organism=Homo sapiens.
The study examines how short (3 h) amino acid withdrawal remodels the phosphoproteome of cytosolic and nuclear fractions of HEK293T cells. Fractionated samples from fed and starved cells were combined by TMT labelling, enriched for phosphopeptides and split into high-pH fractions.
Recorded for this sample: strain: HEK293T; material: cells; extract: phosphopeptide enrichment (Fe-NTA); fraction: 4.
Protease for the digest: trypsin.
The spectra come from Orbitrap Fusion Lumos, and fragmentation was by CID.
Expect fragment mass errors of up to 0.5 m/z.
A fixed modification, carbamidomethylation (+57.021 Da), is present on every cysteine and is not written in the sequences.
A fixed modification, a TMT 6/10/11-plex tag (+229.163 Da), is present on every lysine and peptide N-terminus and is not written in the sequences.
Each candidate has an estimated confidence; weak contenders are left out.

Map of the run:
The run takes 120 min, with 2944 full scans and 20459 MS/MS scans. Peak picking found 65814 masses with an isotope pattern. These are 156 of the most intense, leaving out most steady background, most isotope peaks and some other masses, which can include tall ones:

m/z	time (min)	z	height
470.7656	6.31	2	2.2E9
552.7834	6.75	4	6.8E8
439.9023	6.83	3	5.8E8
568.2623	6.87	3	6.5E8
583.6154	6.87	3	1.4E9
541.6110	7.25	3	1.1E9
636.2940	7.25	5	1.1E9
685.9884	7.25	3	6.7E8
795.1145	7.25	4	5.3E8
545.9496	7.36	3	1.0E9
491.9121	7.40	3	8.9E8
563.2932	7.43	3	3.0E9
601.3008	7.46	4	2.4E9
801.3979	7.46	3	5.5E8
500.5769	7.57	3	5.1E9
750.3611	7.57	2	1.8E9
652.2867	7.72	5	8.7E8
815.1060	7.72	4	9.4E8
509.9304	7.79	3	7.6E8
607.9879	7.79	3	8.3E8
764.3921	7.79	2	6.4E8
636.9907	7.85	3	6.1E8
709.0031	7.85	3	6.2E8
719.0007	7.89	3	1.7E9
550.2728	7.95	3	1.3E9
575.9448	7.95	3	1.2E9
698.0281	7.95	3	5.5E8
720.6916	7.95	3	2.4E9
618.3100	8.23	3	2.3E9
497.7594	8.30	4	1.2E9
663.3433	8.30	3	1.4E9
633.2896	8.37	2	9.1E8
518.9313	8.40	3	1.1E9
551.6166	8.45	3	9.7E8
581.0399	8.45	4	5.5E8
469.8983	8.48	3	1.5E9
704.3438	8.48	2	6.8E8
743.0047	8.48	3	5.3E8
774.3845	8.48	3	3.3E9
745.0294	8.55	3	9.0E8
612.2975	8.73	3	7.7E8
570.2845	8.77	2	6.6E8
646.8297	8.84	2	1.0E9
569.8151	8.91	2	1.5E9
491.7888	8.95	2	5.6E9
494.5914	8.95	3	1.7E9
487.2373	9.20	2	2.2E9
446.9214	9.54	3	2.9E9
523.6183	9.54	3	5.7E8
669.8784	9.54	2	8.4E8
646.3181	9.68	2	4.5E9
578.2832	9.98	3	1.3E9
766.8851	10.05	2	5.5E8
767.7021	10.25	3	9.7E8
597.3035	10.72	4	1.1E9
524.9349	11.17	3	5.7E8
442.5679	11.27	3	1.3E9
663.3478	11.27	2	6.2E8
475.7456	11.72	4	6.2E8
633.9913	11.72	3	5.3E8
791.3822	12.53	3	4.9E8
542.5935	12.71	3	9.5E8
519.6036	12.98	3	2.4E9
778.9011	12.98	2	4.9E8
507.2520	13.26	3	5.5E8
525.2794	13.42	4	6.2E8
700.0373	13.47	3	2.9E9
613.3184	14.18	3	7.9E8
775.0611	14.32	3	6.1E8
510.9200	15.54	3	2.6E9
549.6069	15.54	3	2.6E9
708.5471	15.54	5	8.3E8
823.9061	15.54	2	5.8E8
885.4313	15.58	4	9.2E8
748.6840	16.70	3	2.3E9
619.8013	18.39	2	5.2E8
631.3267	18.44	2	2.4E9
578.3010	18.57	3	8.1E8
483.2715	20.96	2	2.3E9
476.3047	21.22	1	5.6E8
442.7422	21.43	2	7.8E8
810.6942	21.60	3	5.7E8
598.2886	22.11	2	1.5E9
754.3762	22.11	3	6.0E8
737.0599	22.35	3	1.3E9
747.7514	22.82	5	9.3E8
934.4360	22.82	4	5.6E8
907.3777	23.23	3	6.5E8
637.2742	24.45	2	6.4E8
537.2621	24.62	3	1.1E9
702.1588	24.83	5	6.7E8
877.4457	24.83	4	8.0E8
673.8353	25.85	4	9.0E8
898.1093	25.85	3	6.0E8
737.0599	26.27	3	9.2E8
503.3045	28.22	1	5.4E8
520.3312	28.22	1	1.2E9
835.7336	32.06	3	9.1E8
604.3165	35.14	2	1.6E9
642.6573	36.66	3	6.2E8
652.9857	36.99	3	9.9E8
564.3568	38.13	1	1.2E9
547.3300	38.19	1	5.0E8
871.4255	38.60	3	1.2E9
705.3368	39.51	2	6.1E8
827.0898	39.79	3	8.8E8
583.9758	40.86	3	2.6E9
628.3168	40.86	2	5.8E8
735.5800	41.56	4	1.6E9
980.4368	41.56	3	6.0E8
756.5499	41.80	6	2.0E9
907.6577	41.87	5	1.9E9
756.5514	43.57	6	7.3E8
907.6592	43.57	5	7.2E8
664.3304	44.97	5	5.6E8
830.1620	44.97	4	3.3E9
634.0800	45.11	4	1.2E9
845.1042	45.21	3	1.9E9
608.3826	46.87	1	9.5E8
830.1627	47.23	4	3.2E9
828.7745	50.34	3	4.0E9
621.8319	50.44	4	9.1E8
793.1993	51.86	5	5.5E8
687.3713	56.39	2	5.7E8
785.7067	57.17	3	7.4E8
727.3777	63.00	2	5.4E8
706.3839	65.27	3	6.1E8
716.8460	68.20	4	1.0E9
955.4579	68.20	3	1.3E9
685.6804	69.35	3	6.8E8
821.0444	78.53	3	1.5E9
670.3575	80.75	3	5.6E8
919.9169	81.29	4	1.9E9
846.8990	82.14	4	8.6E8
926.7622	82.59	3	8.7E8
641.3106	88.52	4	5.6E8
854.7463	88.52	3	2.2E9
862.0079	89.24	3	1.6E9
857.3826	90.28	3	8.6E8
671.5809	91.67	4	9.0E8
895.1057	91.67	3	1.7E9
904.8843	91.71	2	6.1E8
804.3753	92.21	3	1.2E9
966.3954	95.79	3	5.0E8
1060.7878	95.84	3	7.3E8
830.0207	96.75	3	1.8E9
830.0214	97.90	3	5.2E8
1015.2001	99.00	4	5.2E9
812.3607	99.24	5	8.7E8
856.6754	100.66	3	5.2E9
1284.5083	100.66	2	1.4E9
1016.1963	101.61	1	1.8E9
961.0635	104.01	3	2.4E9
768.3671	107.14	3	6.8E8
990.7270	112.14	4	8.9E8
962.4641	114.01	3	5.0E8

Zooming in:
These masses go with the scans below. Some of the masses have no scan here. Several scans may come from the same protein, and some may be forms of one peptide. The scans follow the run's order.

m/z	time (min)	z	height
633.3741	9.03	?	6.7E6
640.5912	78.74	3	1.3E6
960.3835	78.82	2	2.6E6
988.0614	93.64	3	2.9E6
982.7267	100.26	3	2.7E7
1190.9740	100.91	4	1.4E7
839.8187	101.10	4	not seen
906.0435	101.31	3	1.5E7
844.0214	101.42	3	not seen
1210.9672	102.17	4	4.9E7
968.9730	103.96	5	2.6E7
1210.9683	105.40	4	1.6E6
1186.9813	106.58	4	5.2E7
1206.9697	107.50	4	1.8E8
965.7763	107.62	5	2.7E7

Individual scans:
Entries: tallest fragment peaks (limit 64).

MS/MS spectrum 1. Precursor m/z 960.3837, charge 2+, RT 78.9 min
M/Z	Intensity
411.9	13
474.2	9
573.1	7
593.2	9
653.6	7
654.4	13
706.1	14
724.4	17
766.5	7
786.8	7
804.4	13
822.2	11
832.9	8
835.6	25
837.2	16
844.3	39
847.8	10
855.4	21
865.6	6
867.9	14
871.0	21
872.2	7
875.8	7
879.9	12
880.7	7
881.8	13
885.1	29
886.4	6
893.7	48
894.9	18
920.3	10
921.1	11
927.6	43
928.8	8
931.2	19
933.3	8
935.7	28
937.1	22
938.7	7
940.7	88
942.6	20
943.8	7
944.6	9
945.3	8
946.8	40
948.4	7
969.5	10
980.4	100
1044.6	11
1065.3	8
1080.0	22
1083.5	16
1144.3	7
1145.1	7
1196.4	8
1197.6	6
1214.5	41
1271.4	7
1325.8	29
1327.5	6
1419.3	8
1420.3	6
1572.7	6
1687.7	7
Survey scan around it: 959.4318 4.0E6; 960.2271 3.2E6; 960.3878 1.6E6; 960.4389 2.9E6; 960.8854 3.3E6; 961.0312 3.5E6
Proposed peptide: FSEMMNNMGGDEDVD
Confidence in the match: 0.90
Protein: Prostaglandin E synthase 3 (PTGES3, Q15185)
Fragment assignments:
mz,ion
593.2,b3
706.1,y7
724.4,b4
837.2,y8
855.4,b5
933.3,y9-H2O
969.5,b6
1065.3,y10
1083.5,b7
1196.4,y11
1214.5,b8
1271.4,b9
1327.5,y12
1572.7,b12
1687.7,b13

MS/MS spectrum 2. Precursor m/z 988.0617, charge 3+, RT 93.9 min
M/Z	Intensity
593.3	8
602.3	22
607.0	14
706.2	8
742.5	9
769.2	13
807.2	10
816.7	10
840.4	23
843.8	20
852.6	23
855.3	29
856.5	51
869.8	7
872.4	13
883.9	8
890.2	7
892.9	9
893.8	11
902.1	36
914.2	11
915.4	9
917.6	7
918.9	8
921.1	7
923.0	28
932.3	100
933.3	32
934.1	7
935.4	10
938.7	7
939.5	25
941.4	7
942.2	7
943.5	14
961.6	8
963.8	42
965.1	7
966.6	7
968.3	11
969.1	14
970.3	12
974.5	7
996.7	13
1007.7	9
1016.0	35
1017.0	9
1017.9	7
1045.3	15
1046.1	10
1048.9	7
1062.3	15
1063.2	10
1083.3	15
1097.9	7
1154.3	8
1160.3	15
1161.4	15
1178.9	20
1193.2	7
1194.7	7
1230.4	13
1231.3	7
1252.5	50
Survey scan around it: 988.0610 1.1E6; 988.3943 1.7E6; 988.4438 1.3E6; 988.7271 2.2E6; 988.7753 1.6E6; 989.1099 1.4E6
Compared with scan 1, the neutral mass is about 1042.41 Da heavier. Shared peaks include that scan's b3, b5, b6 and b7.
Proposed peptide: FSEMMNNM(ox)GGDEDVDLPEVDGADDD
Confidence in the match: 0.85
Protein: Prostaglandin E synthase 3 (PTGES3, Q15185)
Fragment assignments:
mz,ion
593.3,b3
607.0,y6
855.3,b5
892.9,b14-H2O^2
902.1,b14^2
914.2,y9-H2O
932.3,y9
933.3,y9 isotope
941.4,a6
969.1,b6
1016.0,b16^2
1045.3,y10
1083.3,b7
1160.3,y11
1178.9,b19^2
1230.4,b8
1231.3,b8 isotope

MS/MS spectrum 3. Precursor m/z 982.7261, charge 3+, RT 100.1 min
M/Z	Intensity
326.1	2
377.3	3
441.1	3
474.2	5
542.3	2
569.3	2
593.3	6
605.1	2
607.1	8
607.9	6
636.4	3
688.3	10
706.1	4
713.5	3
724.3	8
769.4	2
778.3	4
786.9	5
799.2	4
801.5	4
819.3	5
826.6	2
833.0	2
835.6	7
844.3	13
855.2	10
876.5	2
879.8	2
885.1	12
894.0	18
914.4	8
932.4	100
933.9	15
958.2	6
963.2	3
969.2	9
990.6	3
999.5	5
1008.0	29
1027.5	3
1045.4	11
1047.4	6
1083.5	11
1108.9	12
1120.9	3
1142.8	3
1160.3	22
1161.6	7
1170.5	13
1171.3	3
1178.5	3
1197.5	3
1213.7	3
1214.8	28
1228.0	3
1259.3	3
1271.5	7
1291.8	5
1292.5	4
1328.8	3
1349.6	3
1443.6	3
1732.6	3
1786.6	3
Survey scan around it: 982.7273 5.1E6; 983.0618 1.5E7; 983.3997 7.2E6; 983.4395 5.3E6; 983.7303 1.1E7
Relative to scan 2, this peptide measures about 16.01 Da lighter. Shared peaks include that scan's b3, b5, b6, b7, y6, y9, y10 and y11. Moved by the same mass, divided by the ion's charge: scan 2's b8 to 1214.8, b14^2 to 894.0, b16^2 to 1008.0, b19^2 to 1170.5.
Proposed peptide: FSEMMNNMGGDEDVDLPEVDGADDD
Confidence in the match: 0.99
Protein: Prostaglandin E synthase 3 (PTGES3, Q15185)
Fragment assignments:
mz,ion
377.3,b1
474.2,y5-H2O
593.3,b3
607.1,y6
688.3,y7-H2O
706.1,y7
724.3,b4
786.9,b12^2
844.3,b13^2
855.2,b5
885.1,b14-H2O^2
894.0,b14^2
914.4,y9-H2O
932.4,y9
969.2,b6
1008.0,b16^2
1027.5,y10-H2O
1045.4,y10
1047.4,b17-H2O^2
1083.5,b7
1120.9,b18^2
1160.3,y11
1170.5,b19^2
1197.5,b8-NH3
1214.8,b8
1228.0,b20^2
1259.3,y12
1271.5,b9
1349.6,b23^2
1443.6,b11
1732.6,y17
1786.6,b14

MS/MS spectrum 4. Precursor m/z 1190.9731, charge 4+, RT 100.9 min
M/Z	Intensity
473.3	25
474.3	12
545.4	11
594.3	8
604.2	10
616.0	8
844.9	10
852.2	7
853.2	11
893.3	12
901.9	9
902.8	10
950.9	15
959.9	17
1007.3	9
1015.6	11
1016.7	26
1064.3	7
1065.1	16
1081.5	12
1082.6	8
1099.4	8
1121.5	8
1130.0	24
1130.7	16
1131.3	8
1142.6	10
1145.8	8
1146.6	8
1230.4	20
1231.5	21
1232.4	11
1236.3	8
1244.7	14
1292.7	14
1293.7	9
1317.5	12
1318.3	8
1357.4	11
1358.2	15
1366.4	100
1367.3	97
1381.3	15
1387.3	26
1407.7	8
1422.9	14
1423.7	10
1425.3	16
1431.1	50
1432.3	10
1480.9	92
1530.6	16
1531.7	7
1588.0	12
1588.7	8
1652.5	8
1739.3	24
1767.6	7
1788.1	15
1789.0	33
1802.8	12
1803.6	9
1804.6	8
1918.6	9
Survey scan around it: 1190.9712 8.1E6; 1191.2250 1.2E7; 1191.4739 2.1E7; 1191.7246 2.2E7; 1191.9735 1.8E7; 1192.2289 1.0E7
Proposed peptide: FSEMM(ox)NNMGGDEDVDLPEVDGADDDS(ph)QDSDDEKMPDLE
Confidence in the match: 0.40
Other contenders: FSEM(ox)MNNMGGDEDVDLPEVDGADDDS(ph)QDSDDEKMPDLE (0.40); FSEM(ox)MNNMGGDEDVDLPEVDGADDDSQDS(ph)DDEKMPDLE (0.10)
Protein: Prostaglandin E synthase 3 (PTGES3, Q15185)
Fragment assignments, taking the likeliest candidate:
mz,ion
473.3,y4
604.2,y5
616.0,b8^2
1081.5,b7-H2O
1082.6,b7-H2O isotope
1099.4,b7
1145.8,y18^2
1230.4,b8
1236.3,b20^2
1317.5,y21^2 or y22-H3PO4^2
1366.4,y22^2
1407.7,y10
1422.9,y23^2
1431.1,y24-H3PO4^2
1588.7,b12
1802.8,b14
1803.6,b14 isotope

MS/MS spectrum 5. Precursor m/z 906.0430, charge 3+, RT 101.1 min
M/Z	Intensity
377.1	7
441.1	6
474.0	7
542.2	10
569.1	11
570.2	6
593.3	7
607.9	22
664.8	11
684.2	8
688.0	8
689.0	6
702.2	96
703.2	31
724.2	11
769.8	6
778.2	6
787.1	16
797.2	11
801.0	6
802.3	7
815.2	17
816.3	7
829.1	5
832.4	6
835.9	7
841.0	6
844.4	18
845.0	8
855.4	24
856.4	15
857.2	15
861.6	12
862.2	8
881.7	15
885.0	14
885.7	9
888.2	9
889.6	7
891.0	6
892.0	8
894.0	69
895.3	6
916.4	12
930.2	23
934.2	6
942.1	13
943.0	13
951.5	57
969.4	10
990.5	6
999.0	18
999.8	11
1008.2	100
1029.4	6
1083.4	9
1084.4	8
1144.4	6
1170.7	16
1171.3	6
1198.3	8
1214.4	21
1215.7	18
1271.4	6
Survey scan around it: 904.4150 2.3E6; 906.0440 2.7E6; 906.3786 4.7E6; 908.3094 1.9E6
Relative to scan 3, the neutral mass is about 230.05 Da lighter. The peaks in common include that scan's b7, b8, b9, b12^2, b13^2, b14^2, b16^2 and b19^2. Shifted by that mass: scan 3's y9 to 702.2 (y7 here), y10 to 815.2 (y8 here), y11 to 930.2 (y9 here), y12 to 1029.4 (y10 here).
Proposed peptide: FSEMMNNMGGDEDVDLPEVDGAD
Confidence in the match: 0.99
Protein: Prostaglandin E synthase 3 (PTGES3, Q15185)
Fragment assignments:
mz,ion
593.3,b3
664.8,b10^2
684.2,y7-H2O
702.2,y7
703.2,y7 isotope
724.2,b4
787.1,b12^2
797.2,y8-H2O
815.2,y8
816.3,y8 isotope
844.4,b13^2
855.4,b5
856.4,b5 isotope
885.0,b14-H2O^2
894.0,b14^2
930.2,y9
951.5,b15^2
969.4,b6
999.0,b16-H2O^2
1008.2,b16^2
1029.4,y10
1083.4,b7
1084.4,b7 isotope
1144.4,y11
1170.7,b19^2
1214.4,b8
1271.4,b9

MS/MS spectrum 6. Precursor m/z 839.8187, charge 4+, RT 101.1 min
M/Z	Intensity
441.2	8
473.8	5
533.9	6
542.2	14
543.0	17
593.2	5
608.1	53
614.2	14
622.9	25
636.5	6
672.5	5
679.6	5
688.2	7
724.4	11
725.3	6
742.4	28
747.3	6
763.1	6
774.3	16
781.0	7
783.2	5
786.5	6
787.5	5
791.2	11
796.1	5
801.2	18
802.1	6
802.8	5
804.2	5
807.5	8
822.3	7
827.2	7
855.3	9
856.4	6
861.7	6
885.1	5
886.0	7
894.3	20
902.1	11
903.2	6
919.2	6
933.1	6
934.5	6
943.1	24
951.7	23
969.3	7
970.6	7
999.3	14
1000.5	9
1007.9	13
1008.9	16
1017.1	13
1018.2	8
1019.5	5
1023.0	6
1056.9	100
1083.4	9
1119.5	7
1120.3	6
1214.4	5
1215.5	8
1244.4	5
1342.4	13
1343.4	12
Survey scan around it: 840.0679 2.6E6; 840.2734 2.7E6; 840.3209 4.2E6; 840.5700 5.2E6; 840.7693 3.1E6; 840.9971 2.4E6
Relative to scan 3, this peptide measures about 410.09 Da heavier. The peaks in common include scan 3's b3, b4, b5, b6, b7, b8, b14^2 and b16^2. Shifted by that mass: that scan's y6 to 1017.1 (y9 here), y9 to 1342.4 (y12 here).
Proposed peptide: FSEMMNNMGGDEDVDLPEVDGADDDS(ph)QD
Confidence in the match: 0.90
Protein: Prostaglandin E synthase 3 (PTGES3, Q15185)
Fragment assignments:
mz,ion
542.2,b7^2
593.2,b3
608.1,b8^2
724.4,b4
725.3,b4 isotope
774.3,y6
804.2,y8-H3PO4
827.2,y7-H2O
855.3,b5
856.4,b5 isotope
894.3,b14^2
902.1,y8
903.2,y8 isotope
919.2,y9-H3PO4
951.7,b15^2
969.3,b6
1007.9,b16^2
1017.1,y9
1056.9,b17^2
1083.4,b7
1214.4,b8
1244.4,y12-H3PO4
1342.4,y12
1343.4,y12 isotope

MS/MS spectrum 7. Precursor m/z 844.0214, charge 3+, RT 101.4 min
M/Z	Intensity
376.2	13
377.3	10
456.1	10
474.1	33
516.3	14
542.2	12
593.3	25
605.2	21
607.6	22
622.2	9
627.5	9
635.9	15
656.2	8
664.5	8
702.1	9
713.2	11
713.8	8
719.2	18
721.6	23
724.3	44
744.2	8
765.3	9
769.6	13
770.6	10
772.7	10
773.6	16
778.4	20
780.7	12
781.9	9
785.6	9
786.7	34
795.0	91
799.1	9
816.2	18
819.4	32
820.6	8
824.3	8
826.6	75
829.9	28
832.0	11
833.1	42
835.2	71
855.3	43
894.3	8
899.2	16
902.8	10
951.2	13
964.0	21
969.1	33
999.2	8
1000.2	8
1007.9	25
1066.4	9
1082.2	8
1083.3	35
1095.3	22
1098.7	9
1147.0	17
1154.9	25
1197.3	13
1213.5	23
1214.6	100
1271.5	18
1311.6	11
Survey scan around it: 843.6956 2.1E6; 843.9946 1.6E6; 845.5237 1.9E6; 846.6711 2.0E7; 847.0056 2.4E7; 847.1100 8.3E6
Relative to scan 5, this peptide measures about 186.06 Da lighter. Shared peaks include scan 5's b3, b4, b5, b7, b8, b9, b12^2 and b16^2. Moved by the same mass: that scan's y7 to 516.3 (y5 here), y9 to 744.2 (y7 here).
Proposed peptide: FSEMMNNMGGDEDVDLPEVDG
Confidence in the match: 0.99
Protein: Prostaglandin E synthase 3 (PTGES3, Q15185)
Fragment assignments:
mz,ion
516.3,y5
593.3,b3
724.3,b4
744.2,y7
786.7,b12^2
835.2,b13-H2O^2
855.3,b5
999.2,b16-H2O^2
1007.9,b16^2
1066.4,b7-NH3
1083.3,b7
1214.6,b8
1271.5,b9

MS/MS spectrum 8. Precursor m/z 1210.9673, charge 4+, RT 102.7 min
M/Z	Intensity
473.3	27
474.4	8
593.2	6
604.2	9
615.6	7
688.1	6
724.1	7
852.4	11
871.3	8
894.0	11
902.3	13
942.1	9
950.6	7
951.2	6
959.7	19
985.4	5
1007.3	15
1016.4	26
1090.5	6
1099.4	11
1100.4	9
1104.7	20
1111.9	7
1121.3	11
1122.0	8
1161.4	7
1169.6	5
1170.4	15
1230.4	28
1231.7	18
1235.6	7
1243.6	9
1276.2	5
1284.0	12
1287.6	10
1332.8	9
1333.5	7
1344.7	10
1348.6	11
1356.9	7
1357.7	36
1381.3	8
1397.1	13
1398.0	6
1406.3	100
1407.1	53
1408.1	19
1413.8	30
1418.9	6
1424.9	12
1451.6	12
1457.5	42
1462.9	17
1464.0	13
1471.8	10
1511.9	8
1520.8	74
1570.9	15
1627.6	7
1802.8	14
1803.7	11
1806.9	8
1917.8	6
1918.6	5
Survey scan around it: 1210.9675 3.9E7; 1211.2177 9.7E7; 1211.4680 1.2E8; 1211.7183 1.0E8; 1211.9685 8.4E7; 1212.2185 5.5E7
Proposed peptide: FSEMM(ox)NNMGGDEDVDLPEVDGADDDS(ph)QDS(ph)DDEKMPDLE
Confidence in the match: 0.65
Other contenders: FSEM(ox)MNNMGGDEDVDLPEVDGADDDS(ph)QDS(ph)DDEKMPDLE (0.30)
Protein: Prostaglandin E synthase 3 (PTGES3, Q15185)
Fragment assignments, taking the likeliest candidate:
mz,ion
473.3,y4
474.4,y4 isotope
593.2,b3
604.2,y5
724.1,b4
852.4,b13^2
871.3,b5
985.4,b6
1090.5,y7
1099.4,b7
1100.4,b7 isotope
1122.0,y16^2
1169.6,b19-H2O^2
1230.4,b8
1243.6,y19^2
1284.0,y20-H2O^2
1287.6,b9
1344.7,b10
1348.6,b23-H2O^2 or y21-H2O^2
1357.7,y21^2 or b23^2
1397.1,y22-H2O^2
1406.3,y22^2
1413.8,y23-H3PO4^2
1462.9,y23^2
1627.6,y26^2
1802.8,b14
1803.7,b14 isotope
1917.8,b15
1918.6,b15 isotope

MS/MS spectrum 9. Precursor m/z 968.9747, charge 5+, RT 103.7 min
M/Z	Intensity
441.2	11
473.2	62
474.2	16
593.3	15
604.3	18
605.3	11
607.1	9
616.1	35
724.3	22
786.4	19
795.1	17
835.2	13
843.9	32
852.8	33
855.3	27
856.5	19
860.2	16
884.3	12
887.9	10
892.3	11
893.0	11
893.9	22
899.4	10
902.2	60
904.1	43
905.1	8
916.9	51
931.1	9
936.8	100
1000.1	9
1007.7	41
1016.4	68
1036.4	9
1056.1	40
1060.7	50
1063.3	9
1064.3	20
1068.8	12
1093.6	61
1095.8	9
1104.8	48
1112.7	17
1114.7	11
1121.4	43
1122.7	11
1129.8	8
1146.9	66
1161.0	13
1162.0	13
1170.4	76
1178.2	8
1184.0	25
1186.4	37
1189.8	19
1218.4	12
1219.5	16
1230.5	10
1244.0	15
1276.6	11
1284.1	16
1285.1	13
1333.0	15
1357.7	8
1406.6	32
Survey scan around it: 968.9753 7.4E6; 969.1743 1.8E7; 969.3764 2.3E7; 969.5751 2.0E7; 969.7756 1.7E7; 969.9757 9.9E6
Proposed peptide: FSEMMNNM(ox)GGDEDVDLPEVDGADDDS(ph)QDS(ph)DDEKMPDLE
Confidence in the match: 0.35
Other contenders: FSEMMNNMGGDEDVDLPEVDGADDDS(ph)QDS(ph)DDEKM(ox)PDLE (0.15); FSEMM(ox)NNMGGDEDVDLPEVDGADDDS(ph)QDS(ph)DDEKMPDLE (0.10)
Protein: Prostaglandin E synthase 3 (PTGES3, Q15185), if the peptide is right
Fragment assignments, taking the likeliest candidate:
mz,ion
473.2,y4
474.2,y4 isotope
593.3,b3
604.3,y5
724.3,b4
855.3,b5
1064.3,y15^2 or b17^2
1230.5,b8
1357.7,y21^2 or b23^2

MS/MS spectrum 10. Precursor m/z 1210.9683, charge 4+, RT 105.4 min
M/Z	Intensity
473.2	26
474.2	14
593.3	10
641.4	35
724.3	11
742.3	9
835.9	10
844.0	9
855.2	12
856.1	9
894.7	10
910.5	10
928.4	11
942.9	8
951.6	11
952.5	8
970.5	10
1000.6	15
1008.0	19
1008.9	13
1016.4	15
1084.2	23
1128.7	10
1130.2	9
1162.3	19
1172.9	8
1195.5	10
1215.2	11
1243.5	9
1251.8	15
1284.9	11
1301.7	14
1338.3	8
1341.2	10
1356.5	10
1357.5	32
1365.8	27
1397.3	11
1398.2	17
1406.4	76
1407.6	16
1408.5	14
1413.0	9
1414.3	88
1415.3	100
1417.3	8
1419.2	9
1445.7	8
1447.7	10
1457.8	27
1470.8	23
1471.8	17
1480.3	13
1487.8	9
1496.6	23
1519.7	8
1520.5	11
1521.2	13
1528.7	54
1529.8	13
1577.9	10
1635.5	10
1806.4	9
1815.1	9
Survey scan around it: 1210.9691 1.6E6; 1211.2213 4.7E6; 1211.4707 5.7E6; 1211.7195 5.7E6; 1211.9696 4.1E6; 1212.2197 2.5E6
Relative to scan 6, the neutral mass is about 1484.60 Da heavier. Recurring here: scan 6's b3, b4 and b5.
Proposed peptide: FSEMMNNMGGDEDVDLPEVDGADDDS(ph)QDS(ph)DDEKM(ox)PDLE
Confidence in the match: 0.50
Other contenders: FSEMMNNM(ox)GGDEDVDLPEVDGADDDS(ph)QDS(ph)DDEKMPDLE (0.35)
Protein: Prostaglandin E synthase 3 (PTGES3, Q15185)
Fragment assignments, taking the likeliest candidate:
mz,ion
473.2,y4
593.3,b3
724.3,b4
855.2,b5
856.1,b5 isotope
1251.8,y19^2 or y20-H3PO4^2
1365.8,y21^2
1398.2,b24-H2O^2
1414.3,y22^2
1470.8,y23^2
1577.9,y25^2
1635.5,y26^2

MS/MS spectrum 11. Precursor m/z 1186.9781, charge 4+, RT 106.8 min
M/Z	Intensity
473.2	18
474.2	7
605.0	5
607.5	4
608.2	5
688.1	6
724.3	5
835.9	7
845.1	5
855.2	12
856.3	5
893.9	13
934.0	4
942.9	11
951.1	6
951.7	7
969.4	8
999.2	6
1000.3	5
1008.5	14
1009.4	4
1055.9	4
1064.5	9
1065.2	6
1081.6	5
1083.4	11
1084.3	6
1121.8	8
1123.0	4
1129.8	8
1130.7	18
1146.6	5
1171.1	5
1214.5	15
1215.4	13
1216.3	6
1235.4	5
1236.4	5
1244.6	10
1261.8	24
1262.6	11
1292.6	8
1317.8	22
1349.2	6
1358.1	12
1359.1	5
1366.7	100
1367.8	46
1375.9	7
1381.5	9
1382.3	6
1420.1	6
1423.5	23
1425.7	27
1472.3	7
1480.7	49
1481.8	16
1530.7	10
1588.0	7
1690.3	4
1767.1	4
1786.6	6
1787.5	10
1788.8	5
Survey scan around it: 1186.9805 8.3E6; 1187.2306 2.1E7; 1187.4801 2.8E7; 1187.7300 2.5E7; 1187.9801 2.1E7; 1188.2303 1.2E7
Relative to scan 6, the neutral mass is about 1388.64 Da heavier. The peaks in common include scan 6's b4, b6, b7, b8 and b14^2.
Proposed peptide: FSEMMNNMGGDEDVDLPEVDGADDDSQDS(ph)DDEKMPDLE
Confidence in the match: 0.55
Other contenders: FSEMMNNMGGDEDVDLPEVDGADDDS(ph)QDSDDEKMPDLE (0.35)
Protein: Prostaglandin E synthase 3 (PTGES3, Q15185)
Fragment assignments, taking the likeliest candidate:
mz,ion
473.2,y4
474.2,y4 isotope
724.3,b4
893.9,b14^2
969.4,b6
1083.4,b7
1084.3,b7 isotope
1214.5,b8
1215.4,b8 isotope
1317.8,y21^2

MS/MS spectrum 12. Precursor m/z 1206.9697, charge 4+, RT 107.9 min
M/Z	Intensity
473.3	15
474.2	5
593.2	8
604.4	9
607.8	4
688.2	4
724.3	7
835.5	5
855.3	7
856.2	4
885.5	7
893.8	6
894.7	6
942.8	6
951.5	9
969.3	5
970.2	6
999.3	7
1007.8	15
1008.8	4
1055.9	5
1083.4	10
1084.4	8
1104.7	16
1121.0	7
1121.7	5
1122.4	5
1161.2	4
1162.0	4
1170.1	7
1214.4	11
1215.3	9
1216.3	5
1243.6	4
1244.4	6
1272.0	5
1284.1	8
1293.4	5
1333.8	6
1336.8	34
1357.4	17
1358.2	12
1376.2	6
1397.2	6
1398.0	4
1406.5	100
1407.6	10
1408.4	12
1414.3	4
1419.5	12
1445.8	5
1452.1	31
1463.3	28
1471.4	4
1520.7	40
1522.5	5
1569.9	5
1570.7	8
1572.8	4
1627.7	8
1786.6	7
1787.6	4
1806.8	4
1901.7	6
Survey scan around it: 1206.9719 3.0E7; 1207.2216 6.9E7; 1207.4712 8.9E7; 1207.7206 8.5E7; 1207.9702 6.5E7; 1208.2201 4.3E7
Compared with scan 6, this peptide measures about 1468.60 Da heavier. Recurring here: that scan's b3, b4, b5, b6, b7, b8 and b16^2.
Proposed peptide: FSEMMNNMGGDEDVDLPEVDGADDDS(ph)QDS(ph)DDEKMPDLE
Confidence in the match: 0.90
Protein: Prostaglandin E synthase 3 (PTGES3, Q15185)
Fragment assignments:
mz,ion
473.3,y4
474.2,y4 isotope
593.2,b3
604.4,y5
724.3,b4
855.3,b5
856.2,b5 isotope
951.5,b6-H2O or b15^2
969.3,b6
1007.8,b16^2
1083.4,b7
1084.4,b7 isotope
1214.4,b8
1215.3,b8 isotope
1284.1,y20-H2O^2
1357.4,y21^2
1406.5,y22^2
1569.9,y25^2
1572.8,b12
1786.6,b14
1787.6,b14 isotope
1901.7,b15

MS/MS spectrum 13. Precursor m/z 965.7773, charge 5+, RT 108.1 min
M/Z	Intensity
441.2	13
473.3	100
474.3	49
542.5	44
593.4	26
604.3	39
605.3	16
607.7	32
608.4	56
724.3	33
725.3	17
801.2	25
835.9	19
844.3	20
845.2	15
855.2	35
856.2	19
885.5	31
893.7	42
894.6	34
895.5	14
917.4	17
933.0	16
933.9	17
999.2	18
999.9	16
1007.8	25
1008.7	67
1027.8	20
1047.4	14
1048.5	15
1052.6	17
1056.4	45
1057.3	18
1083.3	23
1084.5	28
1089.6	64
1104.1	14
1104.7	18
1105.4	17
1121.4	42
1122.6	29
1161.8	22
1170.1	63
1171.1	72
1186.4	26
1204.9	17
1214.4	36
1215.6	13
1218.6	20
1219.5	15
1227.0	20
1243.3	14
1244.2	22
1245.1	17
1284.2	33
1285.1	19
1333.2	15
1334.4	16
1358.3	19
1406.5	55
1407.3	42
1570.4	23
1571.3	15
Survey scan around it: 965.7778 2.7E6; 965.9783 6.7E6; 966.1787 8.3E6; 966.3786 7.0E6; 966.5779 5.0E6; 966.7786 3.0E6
The same neutral mass as scan 12, at another charge and at about the same time. Recurring here: that scan's b3, b4, b5, b7, b8, y4, y5 and y22^2.
Proposed peptide: FSEMMNNMGGDEDVDLPEVDGADDDS(ph)QDS(ph)DDEKMPDLE
Confidence in the match: 0.90
Protein: Prostaglandin E synthase 3 (PTGES3, Q15185)
Fragment assignments:
mz,ion
473.3,y4
593.4,b3
604.3,y5
605.3,y5 isotope
724.3,b4
725.3,b4 isotope
855.2,b5
856.2,b5 isotope
1083.3,b7
1214.4,b8
1215.6,b8 isotope
1243.3,y19^2
1406.5,y22^2

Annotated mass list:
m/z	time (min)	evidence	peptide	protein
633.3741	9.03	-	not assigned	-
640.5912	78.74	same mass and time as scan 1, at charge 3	FSEMMNNMGGDEDVD	PTGES3
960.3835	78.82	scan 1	FSEMMNNMGGDEDVD	PTGES3
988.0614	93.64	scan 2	FSEMMNNM(ox)GGDEDVDLPEVDGADDD	PTGES3
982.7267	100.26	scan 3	FSEMMNNMGGDEDVDLPEVDGADDD	PTGES3
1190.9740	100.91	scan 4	FSEMM(ox)NNMGGDEDVDLPEVDGADDDS(ph)QDSDDEKMPDLE (site uncertain)	PTGES3
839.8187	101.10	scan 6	FSEMMNNMGGDEDVDLPEVDGADDDS(ph)QD	PTGES3
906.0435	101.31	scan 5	FSEMMNNMGGDEDVDLPEVDGAD	PTGES3
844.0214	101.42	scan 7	FSEMMNNMGGDEDVDLPEVDG	PTGES3
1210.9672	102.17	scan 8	FSEMM(ox)NNMGGDEDVDLPEVDGADDDS(ph)QDS(ph)DDEKMPDLE (site uncertain)	PTGES3
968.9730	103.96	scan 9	FSEMMNNM(ox)GGDEDVDLPEVDGADDDS(ph)QDS(ph)DDEKMPDLE (only a guess)	PTGES3, if the peptide is right
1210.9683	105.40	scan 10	FSEMMNNMGGDEDVDLPEVDGADDDS(ph)QDS(ph)DDEKM(ox)PDLE (site uncertain)	PTGES3
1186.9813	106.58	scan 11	FSEMMNNMGGDEDVDLPEVDGADDDSQDS(ph)DDEKMPDLE (site uncertain)	PTGES3
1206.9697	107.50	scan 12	FSEMMNNMGGDEDVDLPEVDGADDDS(ph)QDS(ph)DDEKMPDLE	PTGES3
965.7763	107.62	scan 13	FSEMMNNMGGDEDVDLPEVDGADDDS(ph)QDS(ph)DDEKMPDLE	PTGES3

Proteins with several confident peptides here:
- Scans 1, 2, 3, 4, 5, 6, 7, 8, 10, 11, 12 and 13: 6 peptides of Prostaglandin E synthase 3 (PTGES3, Q15185). These scans cover residues 123-160 of its 160 residues. Scan 9 may belong here too.